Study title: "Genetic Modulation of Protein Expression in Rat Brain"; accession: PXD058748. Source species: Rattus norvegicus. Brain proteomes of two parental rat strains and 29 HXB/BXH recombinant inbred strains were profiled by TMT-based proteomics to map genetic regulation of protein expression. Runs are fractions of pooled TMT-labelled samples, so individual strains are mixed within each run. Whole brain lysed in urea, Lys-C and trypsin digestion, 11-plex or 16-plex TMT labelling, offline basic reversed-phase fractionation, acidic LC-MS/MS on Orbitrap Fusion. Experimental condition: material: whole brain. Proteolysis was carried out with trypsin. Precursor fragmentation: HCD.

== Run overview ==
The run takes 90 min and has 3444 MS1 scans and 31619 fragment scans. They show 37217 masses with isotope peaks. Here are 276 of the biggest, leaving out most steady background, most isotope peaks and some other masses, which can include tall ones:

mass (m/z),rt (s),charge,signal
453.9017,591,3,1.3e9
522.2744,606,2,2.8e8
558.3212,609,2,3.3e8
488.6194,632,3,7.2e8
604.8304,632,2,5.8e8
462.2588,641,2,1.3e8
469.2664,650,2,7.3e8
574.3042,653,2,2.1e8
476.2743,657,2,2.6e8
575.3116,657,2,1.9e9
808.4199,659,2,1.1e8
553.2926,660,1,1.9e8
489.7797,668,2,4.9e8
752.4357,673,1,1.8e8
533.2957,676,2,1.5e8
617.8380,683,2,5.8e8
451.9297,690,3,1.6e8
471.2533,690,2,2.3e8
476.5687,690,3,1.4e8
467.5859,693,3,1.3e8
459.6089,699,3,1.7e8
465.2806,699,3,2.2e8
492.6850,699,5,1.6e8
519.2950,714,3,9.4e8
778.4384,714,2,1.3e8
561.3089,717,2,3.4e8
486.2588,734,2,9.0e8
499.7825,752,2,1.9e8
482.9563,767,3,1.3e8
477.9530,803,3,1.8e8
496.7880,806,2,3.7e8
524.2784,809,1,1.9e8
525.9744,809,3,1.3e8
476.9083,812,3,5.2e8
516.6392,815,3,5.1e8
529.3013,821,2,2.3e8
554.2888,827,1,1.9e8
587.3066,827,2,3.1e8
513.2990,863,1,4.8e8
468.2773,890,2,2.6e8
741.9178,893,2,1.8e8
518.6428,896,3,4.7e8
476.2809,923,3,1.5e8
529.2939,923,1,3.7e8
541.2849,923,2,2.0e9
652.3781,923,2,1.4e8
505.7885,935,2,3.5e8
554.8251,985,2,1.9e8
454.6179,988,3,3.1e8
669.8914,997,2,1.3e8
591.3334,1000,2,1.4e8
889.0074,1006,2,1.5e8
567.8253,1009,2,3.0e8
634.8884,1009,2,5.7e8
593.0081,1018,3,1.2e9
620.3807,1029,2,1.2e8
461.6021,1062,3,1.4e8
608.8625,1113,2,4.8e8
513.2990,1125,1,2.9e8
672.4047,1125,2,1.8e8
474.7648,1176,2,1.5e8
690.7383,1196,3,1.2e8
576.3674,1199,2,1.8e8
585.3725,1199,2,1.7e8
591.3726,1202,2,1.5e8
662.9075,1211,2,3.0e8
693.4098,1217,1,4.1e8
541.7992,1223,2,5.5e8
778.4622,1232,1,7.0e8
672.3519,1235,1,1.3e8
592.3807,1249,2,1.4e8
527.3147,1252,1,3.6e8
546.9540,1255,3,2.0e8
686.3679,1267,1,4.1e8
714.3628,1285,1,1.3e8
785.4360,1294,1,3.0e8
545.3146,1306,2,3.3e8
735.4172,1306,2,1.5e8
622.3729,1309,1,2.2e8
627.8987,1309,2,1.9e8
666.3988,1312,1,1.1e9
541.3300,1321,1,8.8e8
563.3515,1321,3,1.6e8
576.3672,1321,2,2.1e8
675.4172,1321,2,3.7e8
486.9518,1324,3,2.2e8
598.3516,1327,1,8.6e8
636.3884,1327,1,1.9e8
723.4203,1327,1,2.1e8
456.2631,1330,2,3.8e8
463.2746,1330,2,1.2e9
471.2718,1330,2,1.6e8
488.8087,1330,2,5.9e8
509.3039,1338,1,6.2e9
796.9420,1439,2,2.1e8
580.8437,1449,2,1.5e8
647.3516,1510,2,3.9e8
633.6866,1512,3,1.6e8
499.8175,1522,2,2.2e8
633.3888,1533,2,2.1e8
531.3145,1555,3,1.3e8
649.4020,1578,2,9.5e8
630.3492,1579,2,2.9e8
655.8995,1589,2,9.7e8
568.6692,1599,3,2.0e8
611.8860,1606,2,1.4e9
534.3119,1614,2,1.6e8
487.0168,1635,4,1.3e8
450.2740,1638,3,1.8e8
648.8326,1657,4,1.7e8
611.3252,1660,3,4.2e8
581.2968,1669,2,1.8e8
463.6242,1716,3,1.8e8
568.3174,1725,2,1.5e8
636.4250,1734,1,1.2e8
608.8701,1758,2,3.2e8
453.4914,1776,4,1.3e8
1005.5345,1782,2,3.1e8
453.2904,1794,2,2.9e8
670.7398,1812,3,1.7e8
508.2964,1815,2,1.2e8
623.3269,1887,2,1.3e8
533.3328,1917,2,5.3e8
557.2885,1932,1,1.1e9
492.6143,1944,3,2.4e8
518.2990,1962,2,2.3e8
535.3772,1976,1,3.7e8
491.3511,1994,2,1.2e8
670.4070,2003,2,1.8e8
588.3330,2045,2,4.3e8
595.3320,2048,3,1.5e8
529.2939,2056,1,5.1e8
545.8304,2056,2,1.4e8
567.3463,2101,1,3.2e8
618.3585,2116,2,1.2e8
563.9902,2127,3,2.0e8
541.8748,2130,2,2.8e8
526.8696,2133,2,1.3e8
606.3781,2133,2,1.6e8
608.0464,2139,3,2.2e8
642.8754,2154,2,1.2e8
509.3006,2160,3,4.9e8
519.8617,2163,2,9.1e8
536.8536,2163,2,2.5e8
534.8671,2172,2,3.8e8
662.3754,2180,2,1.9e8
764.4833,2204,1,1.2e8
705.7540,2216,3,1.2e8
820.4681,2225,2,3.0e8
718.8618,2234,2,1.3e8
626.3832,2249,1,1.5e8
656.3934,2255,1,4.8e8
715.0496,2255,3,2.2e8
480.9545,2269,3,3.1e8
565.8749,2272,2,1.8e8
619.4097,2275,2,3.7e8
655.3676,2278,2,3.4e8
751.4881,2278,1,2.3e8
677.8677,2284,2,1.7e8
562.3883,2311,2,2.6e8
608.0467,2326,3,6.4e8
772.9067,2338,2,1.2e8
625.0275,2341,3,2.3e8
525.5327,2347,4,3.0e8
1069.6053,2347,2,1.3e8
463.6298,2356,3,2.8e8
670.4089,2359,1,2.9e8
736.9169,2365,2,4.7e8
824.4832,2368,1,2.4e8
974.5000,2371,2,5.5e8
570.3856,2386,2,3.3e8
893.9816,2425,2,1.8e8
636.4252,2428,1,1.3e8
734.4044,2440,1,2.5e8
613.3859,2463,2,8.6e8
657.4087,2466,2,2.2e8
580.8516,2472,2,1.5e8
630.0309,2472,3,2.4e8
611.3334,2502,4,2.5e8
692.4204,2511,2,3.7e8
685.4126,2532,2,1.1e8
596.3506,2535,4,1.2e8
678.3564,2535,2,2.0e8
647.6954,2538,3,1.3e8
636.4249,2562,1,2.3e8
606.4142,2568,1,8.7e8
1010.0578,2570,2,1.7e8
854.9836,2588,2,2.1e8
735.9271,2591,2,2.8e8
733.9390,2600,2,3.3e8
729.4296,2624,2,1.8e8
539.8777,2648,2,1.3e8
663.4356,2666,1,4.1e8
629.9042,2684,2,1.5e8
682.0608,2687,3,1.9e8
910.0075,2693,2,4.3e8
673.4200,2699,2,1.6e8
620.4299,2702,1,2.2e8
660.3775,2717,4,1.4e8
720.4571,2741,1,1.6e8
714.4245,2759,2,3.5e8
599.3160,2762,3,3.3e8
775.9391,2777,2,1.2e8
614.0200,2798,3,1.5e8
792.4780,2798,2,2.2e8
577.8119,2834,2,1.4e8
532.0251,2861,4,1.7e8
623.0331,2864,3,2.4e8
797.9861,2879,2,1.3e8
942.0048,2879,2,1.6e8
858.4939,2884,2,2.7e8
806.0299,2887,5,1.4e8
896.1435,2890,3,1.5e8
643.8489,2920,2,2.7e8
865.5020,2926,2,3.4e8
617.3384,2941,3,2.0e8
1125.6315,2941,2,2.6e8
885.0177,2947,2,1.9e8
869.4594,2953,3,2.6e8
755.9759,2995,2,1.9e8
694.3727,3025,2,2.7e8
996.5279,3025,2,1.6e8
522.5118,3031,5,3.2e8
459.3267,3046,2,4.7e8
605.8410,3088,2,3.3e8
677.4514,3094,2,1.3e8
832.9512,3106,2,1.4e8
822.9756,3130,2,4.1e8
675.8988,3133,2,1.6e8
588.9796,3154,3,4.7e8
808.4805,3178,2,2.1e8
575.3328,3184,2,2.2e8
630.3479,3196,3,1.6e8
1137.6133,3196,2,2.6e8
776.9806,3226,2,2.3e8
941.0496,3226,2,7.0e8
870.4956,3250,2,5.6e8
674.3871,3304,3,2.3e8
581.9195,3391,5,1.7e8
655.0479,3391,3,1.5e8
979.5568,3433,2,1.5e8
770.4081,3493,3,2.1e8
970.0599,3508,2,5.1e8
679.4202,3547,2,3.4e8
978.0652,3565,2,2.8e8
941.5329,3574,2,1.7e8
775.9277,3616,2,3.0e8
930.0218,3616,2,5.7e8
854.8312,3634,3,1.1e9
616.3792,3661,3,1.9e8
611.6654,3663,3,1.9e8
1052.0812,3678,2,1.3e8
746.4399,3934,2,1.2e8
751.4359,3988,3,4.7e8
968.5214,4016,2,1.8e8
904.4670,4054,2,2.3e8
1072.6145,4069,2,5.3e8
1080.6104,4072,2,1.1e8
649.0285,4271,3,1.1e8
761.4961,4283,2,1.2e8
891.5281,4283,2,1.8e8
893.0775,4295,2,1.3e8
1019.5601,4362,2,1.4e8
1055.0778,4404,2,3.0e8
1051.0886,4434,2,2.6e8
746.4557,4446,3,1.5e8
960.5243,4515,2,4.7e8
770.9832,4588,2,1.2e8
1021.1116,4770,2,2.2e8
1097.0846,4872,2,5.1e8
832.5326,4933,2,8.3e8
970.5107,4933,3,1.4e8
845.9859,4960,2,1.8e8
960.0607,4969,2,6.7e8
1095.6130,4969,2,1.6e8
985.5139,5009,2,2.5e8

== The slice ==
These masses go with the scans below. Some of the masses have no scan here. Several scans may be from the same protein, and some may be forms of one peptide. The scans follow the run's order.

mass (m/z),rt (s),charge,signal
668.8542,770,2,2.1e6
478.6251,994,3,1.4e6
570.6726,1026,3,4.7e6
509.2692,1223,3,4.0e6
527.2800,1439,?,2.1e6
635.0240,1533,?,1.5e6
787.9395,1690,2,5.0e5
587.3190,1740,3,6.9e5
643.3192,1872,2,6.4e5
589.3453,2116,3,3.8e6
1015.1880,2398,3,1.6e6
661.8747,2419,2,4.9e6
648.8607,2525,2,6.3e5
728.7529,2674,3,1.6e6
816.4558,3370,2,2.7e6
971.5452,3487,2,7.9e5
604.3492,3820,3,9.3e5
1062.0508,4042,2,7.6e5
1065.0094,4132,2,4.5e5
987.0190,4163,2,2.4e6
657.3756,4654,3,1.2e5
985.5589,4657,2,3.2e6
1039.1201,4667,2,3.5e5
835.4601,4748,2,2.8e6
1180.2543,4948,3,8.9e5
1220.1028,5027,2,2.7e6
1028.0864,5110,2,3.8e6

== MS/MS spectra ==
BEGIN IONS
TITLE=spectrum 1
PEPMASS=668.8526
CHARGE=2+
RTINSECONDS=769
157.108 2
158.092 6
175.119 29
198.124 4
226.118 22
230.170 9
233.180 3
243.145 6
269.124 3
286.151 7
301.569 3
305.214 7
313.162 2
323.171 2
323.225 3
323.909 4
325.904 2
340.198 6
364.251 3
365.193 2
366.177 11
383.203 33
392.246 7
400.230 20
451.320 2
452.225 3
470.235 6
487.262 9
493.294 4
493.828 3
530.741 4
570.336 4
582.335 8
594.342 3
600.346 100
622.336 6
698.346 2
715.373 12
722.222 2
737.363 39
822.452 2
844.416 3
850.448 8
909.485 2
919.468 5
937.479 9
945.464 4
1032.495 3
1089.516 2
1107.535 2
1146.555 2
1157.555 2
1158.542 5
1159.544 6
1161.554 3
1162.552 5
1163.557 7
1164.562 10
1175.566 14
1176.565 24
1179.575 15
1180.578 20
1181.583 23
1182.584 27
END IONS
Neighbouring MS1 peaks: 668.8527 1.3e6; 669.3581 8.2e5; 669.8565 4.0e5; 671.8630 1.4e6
Leading candidate: [+304.2071]-STEDLSPQR [99%]
Assignments: y1-H2O+ (157.11) | y1-NH3+ (158.09) | y1+ (175.12) | internal PQ-CO (198.12) | internal PQ (226.12) | y2-NH3+ (286.15) | intact tag (305.21) | a1+ (364.25) | y3-NH3+ (383.20) | b1+ (392.25) | y3+ (400.23) | y4-NH3+ (470.24) | y4+ (487.26) | b2+ (493.29) | y5-H2O+ (582.34) | a3+ (594.34) | y5+ (600.35) | b3+ (622.34) | y6-NH3+ (698.35) | y6+ (715.37) | b4+ (737.36) | a5+ (822.45) | y7+ (844.42) | b5+ (850.45) | a6+ (909.49) | b6-H2O+ (919.47) | b6+ (937.48) | y8+ (945.46)

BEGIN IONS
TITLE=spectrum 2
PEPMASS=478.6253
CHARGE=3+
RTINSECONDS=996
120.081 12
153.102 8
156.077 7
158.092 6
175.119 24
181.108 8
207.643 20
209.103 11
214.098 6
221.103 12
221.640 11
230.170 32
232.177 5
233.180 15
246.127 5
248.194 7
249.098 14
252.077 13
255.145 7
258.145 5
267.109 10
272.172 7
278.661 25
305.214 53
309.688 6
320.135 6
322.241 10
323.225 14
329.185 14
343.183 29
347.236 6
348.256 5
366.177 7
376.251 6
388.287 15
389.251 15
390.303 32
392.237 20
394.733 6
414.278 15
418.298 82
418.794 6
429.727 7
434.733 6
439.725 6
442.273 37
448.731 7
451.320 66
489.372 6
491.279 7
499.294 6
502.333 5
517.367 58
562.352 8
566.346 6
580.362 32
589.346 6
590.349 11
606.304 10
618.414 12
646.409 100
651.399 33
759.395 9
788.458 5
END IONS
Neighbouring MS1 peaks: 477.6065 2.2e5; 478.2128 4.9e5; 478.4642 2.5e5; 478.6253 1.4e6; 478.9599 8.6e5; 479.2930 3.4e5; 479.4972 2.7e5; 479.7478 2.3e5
Leading candidate: [+304.2071]-IVEHAEK[+304.2071] [98%]
Assignments: internal HA-CO (181.11) | internal HA (209.10) | internal EH-H2O (249.10) | internal EH (267.11) | intact tag (305.21) | internal VEH (366.18) | a1+ (390.30) | b4++ (392.24) | y4++ (394.73) | b1+ (418.30) | y1+ (451.32) | a2+ (489.37) | b2+ (517.37) | y2-H2O+ (562.35) | y2+ (580.36) | a3+ (618.41) | b3+ (646.41) | y3+ (651.40) | y4+ (788.46)

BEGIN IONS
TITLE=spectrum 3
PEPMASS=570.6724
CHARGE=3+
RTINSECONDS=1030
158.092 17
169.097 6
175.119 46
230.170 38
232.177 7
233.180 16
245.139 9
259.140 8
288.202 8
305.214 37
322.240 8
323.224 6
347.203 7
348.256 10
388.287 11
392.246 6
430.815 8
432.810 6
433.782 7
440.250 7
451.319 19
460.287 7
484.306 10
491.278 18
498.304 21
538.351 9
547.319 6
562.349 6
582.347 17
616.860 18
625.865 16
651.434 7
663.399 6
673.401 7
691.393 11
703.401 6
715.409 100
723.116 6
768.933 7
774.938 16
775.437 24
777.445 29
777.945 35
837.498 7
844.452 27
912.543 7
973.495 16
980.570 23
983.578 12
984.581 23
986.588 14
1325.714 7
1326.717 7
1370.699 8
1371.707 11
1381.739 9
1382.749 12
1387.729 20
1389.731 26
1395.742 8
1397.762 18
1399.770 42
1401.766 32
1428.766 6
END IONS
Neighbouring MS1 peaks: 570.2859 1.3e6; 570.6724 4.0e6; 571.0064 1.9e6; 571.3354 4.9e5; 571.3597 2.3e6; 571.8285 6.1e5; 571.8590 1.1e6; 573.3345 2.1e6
Leading candidate: [+304.2071]-K[+304.2071]EEPASLATR [99%]
Assignments: y1-NH3+ (158.09) | y1+ (175.12) | y2-NH3+ (259.14) | intact tag (305.21) | y3+ (347.20) | b2++ (433.78) | internal PASLA (440.25) | y4+ (460.29) | b3++ (498.30) | y5+ (547.32) | b5++ (582.35) | b6-H2O++ (616.86) | b6++ (625.87) | b7-H2O++ (673.40) | y7+ (715.41) | y8+ (844.45) | y9+ (973.50)

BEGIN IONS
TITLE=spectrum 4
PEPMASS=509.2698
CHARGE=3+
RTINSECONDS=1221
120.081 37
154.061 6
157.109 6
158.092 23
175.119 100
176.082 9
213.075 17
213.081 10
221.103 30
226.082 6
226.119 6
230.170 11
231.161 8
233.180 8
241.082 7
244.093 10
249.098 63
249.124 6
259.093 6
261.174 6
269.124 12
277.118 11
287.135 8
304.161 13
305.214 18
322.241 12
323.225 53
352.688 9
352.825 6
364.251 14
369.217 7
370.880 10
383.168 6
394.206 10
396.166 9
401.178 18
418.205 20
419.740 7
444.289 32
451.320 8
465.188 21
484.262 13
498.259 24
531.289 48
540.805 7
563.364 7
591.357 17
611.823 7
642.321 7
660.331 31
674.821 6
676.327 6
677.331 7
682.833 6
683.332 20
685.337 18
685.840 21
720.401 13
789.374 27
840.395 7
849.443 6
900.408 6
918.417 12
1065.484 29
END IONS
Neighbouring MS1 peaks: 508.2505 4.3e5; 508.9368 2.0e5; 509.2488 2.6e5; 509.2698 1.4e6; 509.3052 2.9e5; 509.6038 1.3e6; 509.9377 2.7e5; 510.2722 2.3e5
Leading candidate: [+304.2071]-RFEEELNER [99%]
Assignments: imm(F) (120.08) | y1-H2O+ (157.11) | y1-NH3+ (158.09) | y1+ (175.12) | internal NE-H2O (226.08) | b1++ (231.16) | internal EE-H2O (241.08) | internal NE (244.09) | internal FE-CO (249.12) | internal EE (259.09) | internal FE (277.12) | y2-NH3+ (287.14) | y2+ (304.16) | intact tag (305.21) | b3++ (369.22) | y3-NH3+ (401.18) | y3+ (418.21) | b5++ (498.26) | y4+ (531.29) | b2-NH3+ (591.36) | b7++ (611.82) | y5-H2O+ (642.32) | y5+ (660.33) | b3-NH3+ (720.40) | y6+ (789.37) | b4-NH3+ (849.44) | y7-H2O+ (900.41) | y7+ (918.42) | y8+ (1065.48)

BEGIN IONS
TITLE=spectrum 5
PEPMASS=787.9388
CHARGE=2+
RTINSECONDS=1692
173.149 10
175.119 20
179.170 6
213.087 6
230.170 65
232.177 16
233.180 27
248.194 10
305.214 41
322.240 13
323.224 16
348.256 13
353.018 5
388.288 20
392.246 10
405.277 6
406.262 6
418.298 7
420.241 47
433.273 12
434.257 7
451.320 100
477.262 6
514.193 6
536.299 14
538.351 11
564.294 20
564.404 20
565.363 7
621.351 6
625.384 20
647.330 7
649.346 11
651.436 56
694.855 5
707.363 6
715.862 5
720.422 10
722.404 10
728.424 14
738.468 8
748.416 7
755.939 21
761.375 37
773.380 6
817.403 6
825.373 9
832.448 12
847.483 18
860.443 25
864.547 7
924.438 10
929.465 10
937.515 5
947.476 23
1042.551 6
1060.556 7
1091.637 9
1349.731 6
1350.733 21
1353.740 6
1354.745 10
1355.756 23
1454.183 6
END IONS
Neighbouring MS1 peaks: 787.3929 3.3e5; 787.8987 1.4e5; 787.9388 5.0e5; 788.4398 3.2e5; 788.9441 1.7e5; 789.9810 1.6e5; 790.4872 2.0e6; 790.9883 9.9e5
Leading candidate: [+304.2071]-DGSM[+15.9949]NVSLK[+304.2071] [99%]
Assignments: intact tag (305.21) | a1+ (392.25) | b1+ (420.24) | y1+ (451.32) | b2+ (477.26) | a3+ (536.30) | b3+ (564.29) | y2+ (564.40) | b4-CH4SO+ (647.33) | y3+ (651.44) | prec-CH4SO++ (755.94) | b5-CH4SO+ (761.38) | b5+ (825.37) | b6-CH4SO+ (860.44) | y5+ (864.55) | b6+ (924.44) | b7-CH4SO+ (947.48) | b8-CH4SO+ (1060.56) | y8-CH4SO+ (1091.64)
Probable co-eluting peptide: [+304.2071]-EGGTVVYGGK[+304.2071], charge 2, m/z 787.96; its peaks: y3+ (565.36) | b4+ (649.35) | y4+ (728.42) | b5+ (748.42) | b6+ (847.48)

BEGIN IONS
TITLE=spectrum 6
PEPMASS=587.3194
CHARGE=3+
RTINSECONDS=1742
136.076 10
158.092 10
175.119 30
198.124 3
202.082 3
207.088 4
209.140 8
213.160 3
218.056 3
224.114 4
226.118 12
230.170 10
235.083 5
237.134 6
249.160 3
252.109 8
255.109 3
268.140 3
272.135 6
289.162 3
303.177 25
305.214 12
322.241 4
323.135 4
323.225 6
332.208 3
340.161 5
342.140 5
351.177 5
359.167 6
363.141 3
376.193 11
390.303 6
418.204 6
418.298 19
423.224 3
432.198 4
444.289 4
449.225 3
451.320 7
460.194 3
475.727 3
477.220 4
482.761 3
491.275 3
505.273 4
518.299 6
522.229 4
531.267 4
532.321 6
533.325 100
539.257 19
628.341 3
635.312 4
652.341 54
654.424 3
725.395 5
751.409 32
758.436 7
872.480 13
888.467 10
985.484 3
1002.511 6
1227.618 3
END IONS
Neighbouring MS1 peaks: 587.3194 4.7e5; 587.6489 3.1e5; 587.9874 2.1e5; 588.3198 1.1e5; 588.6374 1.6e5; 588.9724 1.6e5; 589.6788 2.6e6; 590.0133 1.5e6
Leading candidate: [+304.2071]-LDPQNHVLYSNR [99%]
Assignments: imm(Y) (136.08) | y1-NH3+ (158.09) | y1+ (175.12) | internal PQ-CO (198.12) | internal SN (202.08) | internal HV-CO (209.14) | internal VL (213.16) | internal NH-CO (224.11) | internal PQ (226.12) | internal HV (237.13) | internal NH (252.11) | y2-NH3+ (272.14) | y2+ (289.16) | intact tag (305.21) | internal PQN (340.16) | internal NHV (351.18) | y3-NH3+ (359.17) | y3+ (376.19) | a1+ (390.30) | b1+ (418.30) | internal PQNH (477.22) | b6++ (505.27) | y4-NH3+ (522.23) | b2+ (533.33) | y4+ (539.26) | y5-NH3+ (635.31) | y5+ (652.34) | y6+ (751.41) | b4+ (758.44) | b5+ (872.48) | y7+ (888.47) | y8-NH3+ (985.48) | y8+ (1002.51) | y10+ (1227.62)

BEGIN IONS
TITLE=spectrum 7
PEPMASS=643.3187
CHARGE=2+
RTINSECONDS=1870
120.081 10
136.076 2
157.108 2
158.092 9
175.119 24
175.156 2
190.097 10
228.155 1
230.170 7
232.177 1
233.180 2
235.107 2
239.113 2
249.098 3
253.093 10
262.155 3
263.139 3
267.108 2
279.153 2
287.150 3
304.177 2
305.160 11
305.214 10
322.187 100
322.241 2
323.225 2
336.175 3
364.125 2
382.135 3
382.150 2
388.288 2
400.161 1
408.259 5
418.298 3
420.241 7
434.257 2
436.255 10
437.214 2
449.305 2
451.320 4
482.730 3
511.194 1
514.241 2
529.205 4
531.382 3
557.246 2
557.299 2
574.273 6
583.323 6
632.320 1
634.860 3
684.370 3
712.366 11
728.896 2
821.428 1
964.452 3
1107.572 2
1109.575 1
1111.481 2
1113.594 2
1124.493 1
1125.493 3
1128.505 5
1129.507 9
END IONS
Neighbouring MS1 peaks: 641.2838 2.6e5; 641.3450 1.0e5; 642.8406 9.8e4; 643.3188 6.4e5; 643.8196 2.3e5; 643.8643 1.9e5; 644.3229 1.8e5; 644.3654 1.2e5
Leading candidate: [+304.2071]-MFEHDFR [99%]
Assignments: imm(F) (120.08) | y1-H2O+ (157.11) | y1-NH3+ (158.09) | y1+ (175.12) | internal EH-CO (239.11) | internal EH-H2O (249.10) | internal HD (253.09) | internal EH (267.11) | y2-H2O+ (304.18) | y2-NH3+ (305.16) | intact tag (305.21) | y2+ (322.19) | internal EHD-H2O (364.13) | internal EHD (382.14) | internal HDF (400.16) | a1+ (408.26) | b1+ (436.26) | y3+ (437.21) | b5++ (482.73) | internal FEHD (529.21) | y4-NH3+ (557.25) | y4+ (574.27) | b2+ (583.32) | a3+ (684.37) | b3+ (712.37) | b5+ (964.45)

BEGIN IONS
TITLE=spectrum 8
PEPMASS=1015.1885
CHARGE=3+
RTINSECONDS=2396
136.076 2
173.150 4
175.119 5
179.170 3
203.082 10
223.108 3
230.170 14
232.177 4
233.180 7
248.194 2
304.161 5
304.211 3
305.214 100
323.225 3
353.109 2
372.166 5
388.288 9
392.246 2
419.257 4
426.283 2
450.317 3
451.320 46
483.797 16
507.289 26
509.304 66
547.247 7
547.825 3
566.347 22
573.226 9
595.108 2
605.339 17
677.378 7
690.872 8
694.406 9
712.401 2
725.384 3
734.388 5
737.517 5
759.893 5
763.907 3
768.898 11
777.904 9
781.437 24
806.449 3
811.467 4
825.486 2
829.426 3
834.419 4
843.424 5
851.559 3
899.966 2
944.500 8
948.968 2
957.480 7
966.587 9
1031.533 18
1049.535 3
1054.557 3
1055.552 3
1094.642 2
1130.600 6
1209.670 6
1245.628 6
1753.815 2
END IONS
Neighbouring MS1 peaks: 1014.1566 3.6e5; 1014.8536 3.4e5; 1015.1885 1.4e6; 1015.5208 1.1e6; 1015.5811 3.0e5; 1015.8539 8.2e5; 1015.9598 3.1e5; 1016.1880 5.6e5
Leading candidate: [+304.2071]-K[+304.2071]NDQDGNSSMIDVSYSQDK[+304.2071] [99%]
Assignments: imm(Y) (136.08) | intact tag (305.21) | b2++ (426.28) | y1+ (451.32) | b3++ (483.80) | b4++ (547.83) | y2+ (566.35) | b5++ (605.34) | y3-NH3+ (677.38) | b7++ (690.87) | y3+ (694.41) | b8-H2O++ (725.38) | b8++ (734.39) | b1+ (737.52) | b9-H2O++ (768.90) | b9++ (777.90) | y4+ (781.44) | b10-H2O++ (834.42) | b10++ (843.42) | b2+ (851.56) | b11++ (899.97) | y5+ (944.50) | b12-NH3++ (948.97) | b12++ (957.48) | b3+ (966.59) | y6+ (1031.53) | b4+ (1094.64) | y7+ (1130.60) | b5+ (1209.67) | y8+ (1245.63)

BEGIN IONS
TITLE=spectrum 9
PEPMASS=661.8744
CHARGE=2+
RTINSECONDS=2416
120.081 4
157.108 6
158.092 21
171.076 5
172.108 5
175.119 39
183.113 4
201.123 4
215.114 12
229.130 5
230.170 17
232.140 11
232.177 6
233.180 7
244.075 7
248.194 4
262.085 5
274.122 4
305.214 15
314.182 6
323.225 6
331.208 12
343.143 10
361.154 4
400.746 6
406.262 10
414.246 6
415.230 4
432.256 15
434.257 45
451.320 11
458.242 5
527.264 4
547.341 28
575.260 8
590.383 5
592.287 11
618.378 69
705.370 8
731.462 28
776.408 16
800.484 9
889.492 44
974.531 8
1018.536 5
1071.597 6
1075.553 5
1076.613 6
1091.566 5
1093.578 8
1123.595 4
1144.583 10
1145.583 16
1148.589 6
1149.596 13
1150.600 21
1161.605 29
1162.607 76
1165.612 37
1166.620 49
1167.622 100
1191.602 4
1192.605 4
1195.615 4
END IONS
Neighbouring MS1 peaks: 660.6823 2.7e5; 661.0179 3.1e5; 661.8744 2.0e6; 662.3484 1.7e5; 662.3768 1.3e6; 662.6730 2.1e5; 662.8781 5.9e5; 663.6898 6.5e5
Leading candidate: [+304.2071]-ELAIC[+57.0215]TVGR [99%]
Assignments: y1-H2O+ (157.11) | y1-NH3+ (158.09) | y1+ (175.12) | internal TV-H2O (183.11) | internal TV (201.12) | y2-NH3+ (215.11) | y2+ (232.14) | internal C[+57.0215]T-H2O (244.08) | internal C[+57.0215]T (262.09) | internal IC[+57.0215] (274.12) | intact tag (305.21) | y3-NH3+ (314.18) | y3+ (331.21) | internal C[+57.0215]TV-H2O (343.14) | internal C[+57.0215]TV (361.15) | a1+ (406.26) | y4-H2O+ (414.25) | y4-NH3+ (415.23) | y4+ (432.26) | b1+ (434.26) | internal LAIC[+57.0215] (458.24) | b2+ (547.34) | y5-NH3+ (575.26) | a3+ (590.38) | y5+ (592.29) | b3+ (618.38) | y6+ (705.37) | b4+ (731.46) | y7+ (776.41) | y8+ (889.49) | b6-H2O+ (974.53)

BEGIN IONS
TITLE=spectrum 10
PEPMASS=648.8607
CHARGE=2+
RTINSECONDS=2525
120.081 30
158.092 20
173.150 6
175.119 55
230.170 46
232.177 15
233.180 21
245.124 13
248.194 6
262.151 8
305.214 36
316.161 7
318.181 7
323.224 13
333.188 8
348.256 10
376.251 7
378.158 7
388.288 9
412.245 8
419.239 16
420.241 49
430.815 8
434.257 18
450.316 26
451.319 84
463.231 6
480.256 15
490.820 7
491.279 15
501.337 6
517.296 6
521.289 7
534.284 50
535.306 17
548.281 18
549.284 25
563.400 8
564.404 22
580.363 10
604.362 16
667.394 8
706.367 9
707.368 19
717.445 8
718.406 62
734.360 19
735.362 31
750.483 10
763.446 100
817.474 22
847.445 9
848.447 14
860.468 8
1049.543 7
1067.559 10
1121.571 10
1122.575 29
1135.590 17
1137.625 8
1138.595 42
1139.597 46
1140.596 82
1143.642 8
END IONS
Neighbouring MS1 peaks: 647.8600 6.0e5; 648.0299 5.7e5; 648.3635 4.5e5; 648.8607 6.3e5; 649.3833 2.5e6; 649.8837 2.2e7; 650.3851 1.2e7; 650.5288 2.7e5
Leading candidate: [+304.2071]-GGDIAVFASR [90%]
Assignments: imm(F) (120.08) | y1-NH3+ (158.09) | y1+ (175.12) | y2-NH3+ (245.12) | y2+ (262.15) | intact tag (305.21) | y3-NH3+ (316.16) | internal AVF (318.18) | y3+ (333.19) | y4-NH3+ (463.23) | y4+ (480.26) | b3+ (534.28) | b5+ (718.41) | y7+ (763.45) | b6+ (817.47) | y8-H2O+ (860.47)

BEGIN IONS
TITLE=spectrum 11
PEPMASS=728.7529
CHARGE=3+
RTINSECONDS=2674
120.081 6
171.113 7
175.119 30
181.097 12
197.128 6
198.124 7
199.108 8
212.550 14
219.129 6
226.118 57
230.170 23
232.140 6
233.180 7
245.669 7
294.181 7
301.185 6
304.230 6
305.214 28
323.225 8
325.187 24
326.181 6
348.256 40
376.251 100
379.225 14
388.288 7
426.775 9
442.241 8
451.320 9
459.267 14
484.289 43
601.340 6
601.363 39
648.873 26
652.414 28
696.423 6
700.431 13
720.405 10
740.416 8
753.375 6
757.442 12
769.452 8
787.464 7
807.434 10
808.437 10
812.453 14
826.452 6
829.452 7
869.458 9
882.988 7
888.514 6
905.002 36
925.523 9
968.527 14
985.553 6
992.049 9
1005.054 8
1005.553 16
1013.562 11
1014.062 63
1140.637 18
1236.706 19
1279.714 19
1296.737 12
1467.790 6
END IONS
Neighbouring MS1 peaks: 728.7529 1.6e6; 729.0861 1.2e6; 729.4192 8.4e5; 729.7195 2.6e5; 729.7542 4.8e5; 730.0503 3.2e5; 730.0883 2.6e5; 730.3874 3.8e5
Leading candidate: [+304.2071]-APQVSTPTLVEAARNLGR [99%]
Assignments: internal LG (171.11) | y1+ (175.12) | internal TP-H2O (181.10) | internal PQ-CO (198.12) | internal TP (199.11) | internal PQ (226.12) | y2+ (232.14) | intact tag (305.21) | internal PQV (325.19) | a1+ (348.26) | b1+ (376.25) | y7++ (379.23) | y4-NH3+ (442.24) | y4+ (459.27) | b3+ (601.36) | y12++ (648.87) | b4+ (700.43) | y7-NH3+ (740.42) | y7+ (757.44) | b5-H2O+ (769.45) | b5+ (787.46) | y8-NH3+ (869.46) | b6+ (888.51) | y17++ (905.00) | y12-NH3+ (1279.71) | y12+ (1296.74) | y14-NH3+ (1467.79)

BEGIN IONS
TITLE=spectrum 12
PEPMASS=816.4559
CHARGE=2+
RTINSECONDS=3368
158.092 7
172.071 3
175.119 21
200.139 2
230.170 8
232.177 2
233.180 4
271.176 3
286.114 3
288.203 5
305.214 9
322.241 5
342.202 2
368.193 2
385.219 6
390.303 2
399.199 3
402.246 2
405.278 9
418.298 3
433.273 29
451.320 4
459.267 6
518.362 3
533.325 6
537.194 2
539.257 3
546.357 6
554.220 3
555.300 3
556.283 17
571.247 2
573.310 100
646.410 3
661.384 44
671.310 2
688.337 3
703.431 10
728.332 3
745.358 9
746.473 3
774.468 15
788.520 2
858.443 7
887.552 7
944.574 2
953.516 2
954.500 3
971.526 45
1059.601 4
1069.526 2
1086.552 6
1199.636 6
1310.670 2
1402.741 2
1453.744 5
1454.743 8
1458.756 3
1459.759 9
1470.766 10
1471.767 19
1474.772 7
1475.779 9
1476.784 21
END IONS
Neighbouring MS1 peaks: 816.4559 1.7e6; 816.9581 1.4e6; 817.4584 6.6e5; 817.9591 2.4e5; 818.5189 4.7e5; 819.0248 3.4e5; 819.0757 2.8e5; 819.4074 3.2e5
Leading candidate: [+304.2071]-QLDILGDNGNLR [99%]
Assignments: y1-NH3+ (158.09) | internal NG (172.07) | y1+ (175.12) | y2-NH3+ (271.18) | internal NGN (286.11) | y2+ (288.20) | intact tag (305.21) | internal LDI (342.20) | y3-NH3+ (385.22) | internal NGNL (399.20) | y3+ (402.25) | a1+ (405.28) | b1+ (433.27) | y4+ (459.27) | a2+ (518.36) | b2+ (546.36) | y5-NH3+ (556.28) | y5+ (573.31) | b3+ (661.38) | y6-NH3+ (671.31) | y6+ (688.34) | y7-NH3+ (728.33) | y7+ (745.36) | a4+ (746.47) | b4+ (774.47) | y8+ (858.44) | b5+ (887.55) | b6+ (944.57) | y9-H2O+ (953.52) | y9-NH3+ (954.50) | y9+ (971.53) | b7+ (1059.60) | y10-NH3+ (1069.53) | y10+ (1086.55) | y11+ (1199.64)

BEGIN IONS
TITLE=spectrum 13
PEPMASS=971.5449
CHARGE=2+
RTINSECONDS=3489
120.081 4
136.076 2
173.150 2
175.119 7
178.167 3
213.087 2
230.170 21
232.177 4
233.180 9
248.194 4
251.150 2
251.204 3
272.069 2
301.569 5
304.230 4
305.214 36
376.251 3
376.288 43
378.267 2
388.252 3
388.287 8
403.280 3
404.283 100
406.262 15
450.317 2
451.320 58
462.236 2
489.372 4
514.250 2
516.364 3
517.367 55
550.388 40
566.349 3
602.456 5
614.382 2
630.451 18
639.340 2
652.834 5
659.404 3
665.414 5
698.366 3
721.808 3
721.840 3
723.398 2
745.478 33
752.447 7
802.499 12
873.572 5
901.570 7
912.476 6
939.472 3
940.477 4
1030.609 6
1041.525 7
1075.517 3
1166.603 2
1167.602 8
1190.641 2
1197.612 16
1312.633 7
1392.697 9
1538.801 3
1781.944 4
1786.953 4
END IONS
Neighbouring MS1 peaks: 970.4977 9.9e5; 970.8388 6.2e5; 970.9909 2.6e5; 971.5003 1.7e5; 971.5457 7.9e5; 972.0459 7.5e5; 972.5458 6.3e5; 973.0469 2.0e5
Leading candidate: [+304.2071]-VLIDGVEC[+57.0215]SDVK[+304.2071] [99%]
Assignments: intact tag (305.21) | a1+ (376.29) | b1+ (404.28) | y1+ (451.32) | a2+ (489.37) | b2+ (517.37) | y2+ (550.39) | a3+ (602.46) | b3+ (630.45) | y3+ (665.41) | b4+ (745.48) | y4+ (752.45) | b5+ (802.50) | a6+ (873.57) | b6+ (901.57) | y5+ (912.48) | b7+ (1030.61) | y6+ (1041.53) | b8+ (1190.64) | y8+ (1197.61) | y9+ (1312.63) | b10+ (1392.70) | y11+ (1538.80)

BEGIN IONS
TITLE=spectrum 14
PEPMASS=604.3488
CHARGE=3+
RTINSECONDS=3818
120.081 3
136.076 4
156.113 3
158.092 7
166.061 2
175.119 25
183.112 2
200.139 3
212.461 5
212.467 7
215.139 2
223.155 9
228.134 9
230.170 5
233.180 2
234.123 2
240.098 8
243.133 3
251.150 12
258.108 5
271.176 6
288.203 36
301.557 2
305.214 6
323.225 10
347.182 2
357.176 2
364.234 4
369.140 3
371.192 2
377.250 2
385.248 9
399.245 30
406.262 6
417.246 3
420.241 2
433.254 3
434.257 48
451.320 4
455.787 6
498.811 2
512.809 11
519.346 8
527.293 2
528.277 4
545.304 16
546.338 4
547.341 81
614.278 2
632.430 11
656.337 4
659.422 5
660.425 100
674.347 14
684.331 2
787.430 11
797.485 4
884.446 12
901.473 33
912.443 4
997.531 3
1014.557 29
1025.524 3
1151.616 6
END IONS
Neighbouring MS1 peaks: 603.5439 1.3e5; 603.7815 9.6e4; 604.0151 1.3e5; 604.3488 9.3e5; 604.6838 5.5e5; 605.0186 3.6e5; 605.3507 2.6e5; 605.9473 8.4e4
Leading candidate: [+304.2071]-ELLHLNIEQEIR [99%]
Assignments: y1-NH3+ (158.09) | y1+ (175.12) | internal LN-CO (200.14) | internal IE-CO (215.14) | internal LH-CO (223.16) | internal LN (228.13) | internal EQ-H2O (240.10) | internal IE (243.13) | internal LH (251.15) | internal EQ (258.11) | y2-NH3+ (271.18) | y2+ (288.20) | intact tag (305.21) | internal NIE (357.18) | internal LLH (364.23) | internal IEQ (371.19) | b4++ (399.25) | a1+ (406.26) | y3+ (417.25) | b1+ (434.26) | b5++ (455.79) | b6++ (512.81) | a2+ (519.35) | y4-H2O+ (527.29) | y4-NH3+ (528.28) | y4+ (545.30) | b2+ (547.34) | a3+ (632.43) | y5-H2O+ (656.34) | b3+ (660.43) | y5+ (674.35) | y6+ (787.43) | b4+ (797.49) | y7-NH3+ (884.45) | y7+ (901.47) | y8-NH3+ (997.53) | y8+ (1014.56) | y9+ (1151.62)

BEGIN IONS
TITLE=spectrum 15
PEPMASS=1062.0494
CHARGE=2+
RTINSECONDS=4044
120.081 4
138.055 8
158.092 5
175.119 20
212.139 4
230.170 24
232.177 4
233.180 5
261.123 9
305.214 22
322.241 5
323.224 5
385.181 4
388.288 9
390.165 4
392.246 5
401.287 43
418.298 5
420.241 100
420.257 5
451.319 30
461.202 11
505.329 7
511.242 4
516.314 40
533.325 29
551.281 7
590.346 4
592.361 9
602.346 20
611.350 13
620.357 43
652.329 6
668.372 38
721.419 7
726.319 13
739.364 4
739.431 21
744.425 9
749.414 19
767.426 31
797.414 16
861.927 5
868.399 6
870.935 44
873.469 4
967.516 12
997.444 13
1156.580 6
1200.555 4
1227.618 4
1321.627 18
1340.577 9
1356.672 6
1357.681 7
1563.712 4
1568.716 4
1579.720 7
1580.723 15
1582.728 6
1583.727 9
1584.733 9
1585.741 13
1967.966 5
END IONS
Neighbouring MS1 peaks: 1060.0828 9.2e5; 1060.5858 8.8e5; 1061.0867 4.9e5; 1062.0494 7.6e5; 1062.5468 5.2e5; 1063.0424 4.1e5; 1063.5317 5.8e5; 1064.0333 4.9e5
Leading candidate: [+304.2071]-DLSFPYEAVEGC[+57.0215]K[+304.2071] [99%]
Assignments: imm(F) (120.08) | internal PY (261.12) | intact tag (305.21) | internal PYE (390.17) | a1+ (392.25) | b1+ (420.24) | y1+ (451.32) | internal PYEA (461.20) | a2+ (505.33) | b2+ (533.33) | a3+ (592.36) | b3-H2O+ (602.35) | y2+ (611.35) | b3+ (620.36) | y3+ (668.37) | a4+ (739.43) | b4-H2O+ (749.41) | b4+ (767.43) | y4+ (797.41) | y6+ (967.52) | b7+ (1156.58) | b8+ (1227.62) | y9+ (1356.67) | y9+ 13C (1357.68)

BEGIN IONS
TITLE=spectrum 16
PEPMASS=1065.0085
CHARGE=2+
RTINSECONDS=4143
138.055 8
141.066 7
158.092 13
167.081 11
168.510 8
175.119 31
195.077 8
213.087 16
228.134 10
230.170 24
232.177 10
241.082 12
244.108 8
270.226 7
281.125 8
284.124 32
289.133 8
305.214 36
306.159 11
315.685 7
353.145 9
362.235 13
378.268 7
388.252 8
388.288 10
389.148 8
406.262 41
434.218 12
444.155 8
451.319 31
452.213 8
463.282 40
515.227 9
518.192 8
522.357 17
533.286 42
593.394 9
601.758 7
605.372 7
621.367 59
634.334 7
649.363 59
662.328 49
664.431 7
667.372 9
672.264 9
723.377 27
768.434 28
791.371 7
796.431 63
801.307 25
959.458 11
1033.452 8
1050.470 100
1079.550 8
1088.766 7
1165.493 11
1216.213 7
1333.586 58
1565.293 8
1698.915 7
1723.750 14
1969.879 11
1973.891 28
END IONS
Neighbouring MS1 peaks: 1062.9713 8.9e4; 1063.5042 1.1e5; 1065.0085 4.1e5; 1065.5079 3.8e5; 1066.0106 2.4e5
Leading candidate: [+304.2071]-TGWFPADC[+57.0215]VEEVQMR [99%]
Assignments: y1-NH3+ (158.09) | y1+ (175.12) | internal VQ (228.13) | internal GW (244.11) | internal PAD (284.12) | y2-NH3+ (289.13) | intact tag (305.21) | y2+ (306.16) | a1+ (378.27) | internal C[+57.0215]VE (389.15) | b1+ (406.26) | y3+ (434.22) | internal PADC[+57.0215] (444.16) | b2+ (463.28) | internal C[+57.0215]VEE (518.19) | y4+ (533.29) | a3+ (621.37) | b3+ (649.36) | y5+ (662.33) | internal PADC[+57.0215]VE (672.26) | a4+ (768.43) | y6+ (791.37) | b4+ (796.43) | y8-NH3+ (1033.45) | y8+ (1050.47) | b7+ (1079.55) | y9+ (1165.49) | y11+ (1333.59) | y14+ (1723.75)

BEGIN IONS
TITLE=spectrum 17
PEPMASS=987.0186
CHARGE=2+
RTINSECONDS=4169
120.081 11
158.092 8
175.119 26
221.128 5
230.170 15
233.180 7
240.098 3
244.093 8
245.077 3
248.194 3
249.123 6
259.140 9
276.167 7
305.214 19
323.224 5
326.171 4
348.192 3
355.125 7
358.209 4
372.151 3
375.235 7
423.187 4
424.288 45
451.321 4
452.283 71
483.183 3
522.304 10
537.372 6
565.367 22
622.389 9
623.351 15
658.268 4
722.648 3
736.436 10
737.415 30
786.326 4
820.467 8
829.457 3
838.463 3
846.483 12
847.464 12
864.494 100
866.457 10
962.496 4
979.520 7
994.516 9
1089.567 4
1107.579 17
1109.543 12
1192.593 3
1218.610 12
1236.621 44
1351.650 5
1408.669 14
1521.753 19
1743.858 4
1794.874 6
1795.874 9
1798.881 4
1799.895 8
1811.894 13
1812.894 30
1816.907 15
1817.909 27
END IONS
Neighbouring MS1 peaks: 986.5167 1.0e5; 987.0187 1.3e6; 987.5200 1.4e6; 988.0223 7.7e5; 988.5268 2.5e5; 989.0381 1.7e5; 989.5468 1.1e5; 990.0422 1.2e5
Leading candidate: [+304.2071]-FLGDEQDQITFVTR [99%]
Assignments: imm(F) (120.08) | y1-NH3+ (158.09) | y1+ (175.12) | internal TF-CO (221.13) | internal QD (244.09) | internal DE (245.08) | internal TF (249.12) | y2-NH3+ (259.14) | y2+ (276.17) | intact tag (305.21) | internal TFV (348.19) | y3-NH3+ (358.21) | internal QDQ (372.15) | y3+ (375.24) | a1+ (424.29) | b1+ (452.28) | y4+ (522.30) | a2+ (537.37) | b2+ (565.37) | b3+ (622.39) | y5+ (623.35) | y6+ (736.44) | b4+ (737.42) | a5+ (838.46) | y7-H2O+ (846.48) | y7-NH3+ (847.46) | y7+ (864.49) | b5+ (866.46) | y8-NH3+ (962.50) | y8+ (979.52) | b6+ (994.52) | y9-H2O+ (1089.57) | y9+ (1107.58) | b7+ (1109.54) | y10-H2O+ (1218.61) | y10+ (1236.62) | y11+ (1351.65) | y12+ (1408.67) | y13+ (1521.75)

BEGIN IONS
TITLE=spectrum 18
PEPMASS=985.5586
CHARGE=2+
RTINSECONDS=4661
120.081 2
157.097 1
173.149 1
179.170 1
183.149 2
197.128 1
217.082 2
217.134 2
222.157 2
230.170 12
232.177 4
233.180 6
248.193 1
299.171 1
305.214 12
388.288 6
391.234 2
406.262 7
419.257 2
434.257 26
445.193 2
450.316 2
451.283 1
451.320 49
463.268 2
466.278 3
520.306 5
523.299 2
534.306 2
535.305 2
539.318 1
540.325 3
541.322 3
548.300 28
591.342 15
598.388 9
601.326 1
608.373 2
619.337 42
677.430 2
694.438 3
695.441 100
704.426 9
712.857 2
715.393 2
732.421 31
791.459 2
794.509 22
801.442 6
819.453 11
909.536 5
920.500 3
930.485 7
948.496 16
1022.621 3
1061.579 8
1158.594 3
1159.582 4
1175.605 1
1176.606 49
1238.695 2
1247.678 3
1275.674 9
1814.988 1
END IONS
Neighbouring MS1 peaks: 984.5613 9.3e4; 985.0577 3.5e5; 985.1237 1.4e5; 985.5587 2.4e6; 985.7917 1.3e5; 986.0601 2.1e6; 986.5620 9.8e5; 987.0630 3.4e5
Leading candidate: [+304.2071]-ENALSELDVPFK[+304.2071] [99%]
Assignments: imm(F) (120.08) | internal VP (197.13) | internal SE (217.08) | internal NAL (299.17) | intact tag (305.21) | a1+ (406.26) | b1+ (434.26) | internal SELD (445.19) | y1+ (451.32) | a2+ (520.31) | b2+ (548.30) | a3+ (591.34) | y2+ (598.39) | b3-H2O+ (601.33) | b3+ (619.34) | y3-H2O+ (677.43) | y3+ (695.44) | a4+ (704.43) | b4-NH3+ (715.39) | b4+ (732.42) | a5+ (791.46) | y4+ (794.51) | b5-H2O+ (801.44) | b5+ (819.45) | y5+ (909.54) | a6+ (920.50) | b6-H2O+ (930.49) | b6+ (948.50) | y6+ (1022.62) | b7+ (1061.58) | b8-H2O+ (1158.59) | b8-NH3+ (1159.58) | b8+ (1176.61) | y8+ (1238.70) | a9+ (1247.68) | b9+ (1275.67)

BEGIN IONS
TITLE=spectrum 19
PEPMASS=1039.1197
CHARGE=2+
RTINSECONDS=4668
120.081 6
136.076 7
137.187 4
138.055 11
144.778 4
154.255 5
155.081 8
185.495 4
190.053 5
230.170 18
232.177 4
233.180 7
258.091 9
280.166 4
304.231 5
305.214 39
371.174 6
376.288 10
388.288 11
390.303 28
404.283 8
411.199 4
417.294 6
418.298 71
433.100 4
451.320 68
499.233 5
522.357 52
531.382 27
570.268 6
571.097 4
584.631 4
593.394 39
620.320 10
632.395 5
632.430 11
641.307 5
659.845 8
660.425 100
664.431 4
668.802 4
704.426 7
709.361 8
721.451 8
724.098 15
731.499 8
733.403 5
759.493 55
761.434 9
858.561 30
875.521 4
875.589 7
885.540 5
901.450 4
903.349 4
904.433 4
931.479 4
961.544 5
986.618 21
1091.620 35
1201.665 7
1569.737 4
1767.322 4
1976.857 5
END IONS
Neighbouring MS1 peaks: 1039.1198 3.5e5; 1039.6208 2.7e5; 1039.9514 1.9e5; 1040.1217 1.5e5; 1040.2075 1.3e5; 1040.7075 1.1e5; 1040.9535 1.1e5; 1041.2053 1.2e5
Leading candidate: [+304.2071]-LLEVVQPC[+57.0215]LQAAK[+304.2071] [99%]
Assignments: internal PC[+57.0215] (258.09) | intact tag (305.21) | internal PC[+57.0215]L (371.17) | a1+ (390.30) | b1+ (418.30) | y1+ (451.32) | internal QPC[+57.0215]L (499.23) | y2+ (522.36) | b2+ (531.38) | internal PC[+57.0215]LQA (570.27) | y3+ (593.39) | a3+ (632.43) | internal PC[+57.0215]LQAA (641.31) | b3+ (660.43) | y4-NH3+ (704.43) | y4+ (721.45) | a4+ (731.50) | b4+ (759.49) | b5+ (858.56) | b6+ (986.62) | y7+ (1091.62)

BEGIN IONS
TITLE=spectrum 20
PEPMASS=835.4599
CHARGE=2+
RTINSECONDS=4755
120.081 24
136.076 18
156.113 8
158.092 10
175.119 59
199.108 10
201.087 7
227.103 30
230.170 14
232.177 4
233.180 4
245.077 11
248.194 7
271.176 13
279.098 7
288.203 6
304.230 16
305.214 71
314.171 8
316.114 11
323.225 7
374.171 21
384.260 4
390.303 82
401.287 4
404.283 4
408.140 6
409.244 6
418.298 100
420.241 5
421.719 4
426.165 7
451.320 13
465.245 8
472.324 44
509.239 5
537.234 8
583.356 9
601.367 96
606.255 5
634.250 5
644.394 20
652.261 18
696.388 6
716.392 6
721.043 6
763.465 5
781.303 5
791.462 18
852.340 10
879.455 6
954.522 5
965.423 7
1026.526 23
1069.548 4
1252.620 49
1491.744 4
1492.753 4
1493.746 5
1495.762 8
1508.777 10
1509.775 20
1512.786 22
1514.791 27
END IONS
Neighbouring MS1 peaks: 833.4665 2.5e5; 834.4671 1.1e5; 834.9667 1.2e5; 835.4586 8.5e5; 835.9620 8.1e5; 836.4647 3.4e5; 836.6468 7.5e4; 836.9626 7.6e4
Leading candidate: [+304.2071]-LPEFYDEALLR [99%]
Assignments: imm(F) (120.08) | imm(Y) (136.08) | y1-NH3+ (158.09) | y1+ (175.12) | internal PE-CO (199.11) | internal EA (201.09) | internal PE (227.10) | internal DE (245.08) | y2-NH3+ (271.18) | internal YD (279.10) | y2+ (288.20) | intact tag (305.21) | internal EAL (314.17) | internal DEA (316.11) | internal PEF (374.17) | y3-NH3+ (384.26) | a1+ (390.30) | y3+ (401.29) | internal YDE (408.14) | b1+ (418.30) | internal FYD (426.17) | y4+ (472.32) | internal PEFY (537.23) | y5-H2O+ (583.36) | y5+ (601.37) | b3+ (644.39) | internal PEFYD (652.26) | y6+ (716.39) | a4+ (763.47) | internal PEFYDE (781.30) | b4+ (791.46) | y7+ (879.46) | b5+ (954.52) | y8+ (1026.53) | b6+ (1069.55) | y10+ (1252.62)

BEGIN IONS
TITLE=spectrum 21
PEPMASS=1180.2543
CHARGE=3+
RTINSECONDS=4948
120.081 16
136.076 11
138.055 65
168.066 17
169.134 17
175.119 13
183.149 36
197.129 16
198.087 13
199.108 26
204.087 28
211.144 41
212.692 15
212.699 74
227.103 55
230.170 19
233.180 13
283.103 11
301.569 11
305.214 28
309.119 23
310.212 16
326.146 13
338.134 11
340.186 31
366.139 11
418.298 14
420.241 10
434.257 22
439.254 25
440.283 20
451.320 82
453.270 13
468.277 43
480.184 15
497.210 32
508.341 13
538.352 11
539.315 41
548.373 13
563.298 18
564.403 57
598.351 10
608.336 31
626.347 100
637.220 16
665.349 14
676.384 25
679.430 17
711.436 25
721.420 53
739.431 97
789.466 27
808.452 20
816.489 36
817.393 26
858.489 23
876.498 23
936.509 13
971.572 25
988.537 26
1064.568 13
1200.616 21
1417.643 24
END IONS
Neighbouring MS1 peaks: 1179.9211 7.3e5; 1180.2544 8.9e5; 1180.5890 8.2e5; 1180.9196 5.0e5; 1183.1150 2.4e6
Leading candidate: [+304.2071]-EELISIPEFSPVSEM[+15.9949]IPGMSLDQNGTGNAR [85%] or [+304.2071]-EELISIPEFSPVSEMIPGM[+15.9949]SLDQNGTGNAR [5%]
Too few site-determining ions to place the modification firmly.
Assignments (top candidate): imm(F) (120.08) | y1+ (175.12) | intact tag (305.21) | b1+ (434.26) | b2+ (563.30) | b3+ (676.38) | b4+ (789.47) | y8+ (817.39) | b5-H2O+ (858.49) | b5+ (876.50) | b6-H2O+ (971.57) | y14+ (1417.64)

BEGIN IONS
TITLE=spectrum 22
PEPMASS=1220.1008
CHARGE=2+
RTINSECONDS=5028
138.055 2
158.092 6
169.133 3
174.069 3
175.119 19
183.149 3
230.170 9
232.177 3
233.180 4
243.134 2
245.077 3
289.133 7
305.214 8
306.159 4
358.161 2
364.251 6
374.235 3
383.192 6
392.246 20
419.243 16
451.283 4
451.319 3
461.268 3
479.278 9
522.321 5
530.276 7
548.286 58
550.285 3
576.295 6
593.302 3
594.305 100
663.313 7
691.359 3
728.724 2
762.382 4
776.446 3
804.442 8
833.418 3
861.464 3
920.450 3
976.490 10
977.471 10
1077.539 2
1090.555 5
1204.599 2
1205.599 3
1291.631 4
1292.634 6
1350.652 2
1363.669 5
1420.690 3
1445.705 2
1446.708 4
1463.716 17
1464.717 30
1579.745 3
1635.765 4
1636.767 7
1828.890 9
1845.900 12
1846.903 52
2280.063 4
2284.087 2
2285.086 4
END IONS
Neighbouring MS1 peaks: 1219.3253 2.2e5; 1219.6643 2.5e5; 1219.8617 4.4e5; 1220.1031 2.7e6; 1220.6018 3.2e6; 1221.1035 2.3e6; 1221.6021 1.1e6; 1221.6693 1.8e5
Leading candidate: [+304.2071]-SSDPLGDTASNLGSAVDELMR [99%]
Assignments: y1-NH3+ (158.09) | y1+ (175.12) | internal EL (243.13) | internal DE (245.08) | y2-NH3+ (289.13) | intact tag (305.21) | y2+ (306.16) | internal DEL (358.16) | a1+ (364.25) | internal DPLG (383.19) | b1+ (392.25) | y3+ (419.24) | a2+ (451.28) | b2-H2O+ (461.27) | b2+ (479.28) | y4-H2O+ (530.28) | y4+ (548.29) | b3-H2O+ (576.30) | b3+ (594.31) | y5+ (663.31) | b4+ (691.36) | y6+ (762.38) | a5+ (776.45) | b5+ (804.44) | y7+ (833.42) | b6+ (861.46) | y8+ (920.45) | b7+ (976.49) | y9+ (977.47) | b8+ (1077.54) | y10+ (1090.56) | y11+ (1204.60) | y11+ 13C (1205.60) | y12+ (1291.63) | y12+ 13C (1292.63) | b12-NH3+ (1445.71) | b12-NH3+ 13C (1446.71) | y14+ (1463.72) | y16+ (1635.77) | y16+ 13C (1636.77) | y18-NH3+ (1828.89) | y18+ (1845.90)

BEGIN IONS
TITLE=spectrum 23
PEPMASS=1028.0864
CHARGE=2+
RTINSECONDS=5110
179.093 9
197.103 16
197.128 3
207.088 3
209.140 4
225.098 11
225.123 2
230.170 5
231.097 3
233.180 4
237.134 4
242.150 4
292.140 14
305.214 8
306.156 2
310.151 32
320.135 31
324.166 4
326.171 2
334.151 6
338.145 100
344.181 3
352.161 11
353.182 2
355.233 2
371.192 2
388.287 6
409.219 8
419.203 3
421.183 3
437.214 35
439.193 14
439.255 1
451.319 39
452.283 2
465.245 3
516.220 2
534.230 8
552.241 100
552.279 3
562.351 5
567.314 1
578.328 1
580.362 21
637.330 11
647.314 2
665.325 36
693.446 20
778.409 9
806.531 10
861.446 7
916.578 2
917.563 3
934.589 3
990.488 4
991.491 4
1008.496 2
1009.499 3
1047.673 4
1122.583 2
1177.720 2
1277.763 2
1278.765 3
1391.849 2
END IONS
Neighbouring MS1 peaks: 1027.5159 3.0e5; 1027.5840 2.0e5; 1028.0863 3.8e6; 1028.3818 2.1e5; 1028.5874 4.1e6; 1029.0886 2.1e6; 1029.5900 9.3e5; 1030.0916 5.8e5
Leading candidate: [+42.0106]-ASHVDLLTELQLLEK[+304.2071] [99%]
Assignments: internal SH-CO (197.10) | internal SH-H2O (207.09) | internal HV-CO (209.14) | internal SH (225.10) | internal TE (231.10) | internal HV (237.13) | internal LQ (242.15) | intact tag (305.21) | internal SHV-H2O (306.16) | a3+ (310.15) | b3-H2O+ (320.14) | internal SHV (324.17) | internal LTE-H2O (326.17) | b3+ (338.15) | internal LTE (344.18) | internal HVD (352.16) | internal ELQ-H2O (353.18) | internal LQL (355.23) | internal ELQ (371.19) | a4+ (409.22) | b4-H2O+ (419.20) | b4+ (437.21) | internal SHVD (439.19) | y1+ (451.32) | internal HVDL (465.25) | b5-H2O+ (534.23) | b5+ (552.24) | y2-H2O+ (562.35) | y2+ (580.36) | a6+ (637.33) | b6-H2O+ (647.31) | b6+ (665.33) | y3+ (693.45) | b7+ (778.41) | y4+ (806.53) | b8-H2O+ (861.45) | y5-H2O+ (916.58) | y5-NH3+ (917.56) | y5+ (934.59) | b9-H2O+ (990.49) | b9-H2O+ 13C (991.49) | b9+ (1008.50) | y6+ (1047.67) | y8+ (1277.76)

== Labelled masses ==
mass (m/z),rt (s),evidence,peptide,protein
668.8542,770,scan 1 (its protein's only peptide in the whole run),[+304.2071]-STEDLSPQR,Erbin (rests on one peptide)
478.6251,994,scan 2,[+304.2071]-IVEHAEK[+304.2071],Efl1
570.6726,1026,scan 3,[+304.2071]-K[+304.2071]EEPASLATR,Rasal1
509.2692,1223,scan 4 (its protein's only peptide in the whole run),[+304.2071]-RFEEELNER,Adcy2 (rests on one peptide)
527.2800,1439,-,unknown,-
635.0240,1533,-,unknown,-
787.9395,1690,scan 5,[+304.2071]-DGSM[+15.9949]NVSLK[+304.2071],Vps13c
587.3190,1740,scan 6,[+304.2071]-LDPQNHVLYSNR,Stip1
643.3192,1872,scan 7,[+304.2071]-MFEHDFR,Vcan
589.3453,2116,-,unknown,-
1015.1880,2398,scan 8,[+304.2071]-K[+304.2071]NDQDGNSSMIDVSYSQDK[+304.2071],Vps13c
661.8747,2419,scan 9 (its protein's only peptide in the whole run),[+304.2071]-ELAIC[+57.0215]TVGR,Mtor (rests on one peptide)
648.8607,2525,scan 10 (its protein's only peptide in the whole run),[+304.2071]-GGDIAVFASR,Prickle2 (rests on one peptide)
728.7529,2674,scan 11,[+304.2071]-APQVSTPTLVEAARNLGR,Alb
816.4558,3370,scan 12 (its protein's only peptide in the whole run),[+304.2071]-QLDILGDNGNLR,Jakmip2 (rests on one peptide)
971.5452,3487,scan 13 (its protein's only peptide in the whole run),[+304.2071]-VLIDGVEC[+57.0215]SDVK[+304.2071],Pacs2 (rests on one peptide)
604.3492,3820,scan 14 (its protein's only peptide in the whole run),[+304.2071]-ELLHLNIEQEIR,Uaca (rests on one peptide)
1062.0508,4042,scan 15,[+304.2071]-DLSFPYEAVEGC[+57.0215]K[+304.2071],Akap1
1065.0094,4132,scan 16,[+304.2071]-TGWFPADC[+57.0215]VEEVQMR,Shank3
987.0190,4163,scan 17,[+304.2071]-FLGDEQDQITFVTR,Huwe1
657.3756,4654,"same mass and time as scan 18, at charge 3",[+304.2071]-ENALSELDVPFK[+304.2071],Vps13c
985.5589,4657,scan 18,[+304.2071]-ENALSELDVPFK[+304.2071],Vps13c
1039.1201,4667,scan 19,[+304.2071]-LLEVVQPC[+57.0215]LQAAK[+304.2071],Huwe1
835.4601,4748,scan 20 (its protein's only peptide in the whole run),[+304.2071]-LPEFYDEALLR,Ubiquitin-protein ligase E3C (A6KJM6) (rests on one peptide)
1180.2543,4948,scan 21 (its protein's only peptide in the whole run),[+304.2071]-EELISIPEFSPVSEM[+15.9949]IPGMSLDQNGTGNAR (site uncertain),Map7d2 (rests on one peptide)
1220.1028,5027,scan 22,[+304.2071]-SSDPLGDTASNLGSAVDELMR,Huwe1
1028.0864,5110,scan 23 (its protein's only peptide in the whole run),[+42.0106]-ASHVDLLTELQLLEK[+304.2071],Ppp1r16b (rests on one peptide)

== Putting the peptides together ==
- Scans 5, 8 and 18: 3 peptides of Vacuolar protein sorting 13 homolog C (Vps13c, A0A8I5ZMR7). These scans cover residues 45-56, 1958-1966 and 1990-2008 of its 3718 residues.
- Scans 17, 19 and 22: 3 peptides of E3 ubiquitin-protein ligase HUWE1 (Huwe1, P51593). These scans cover residues 418-431, 724-744 and 1636-1648 of its 4454 residues.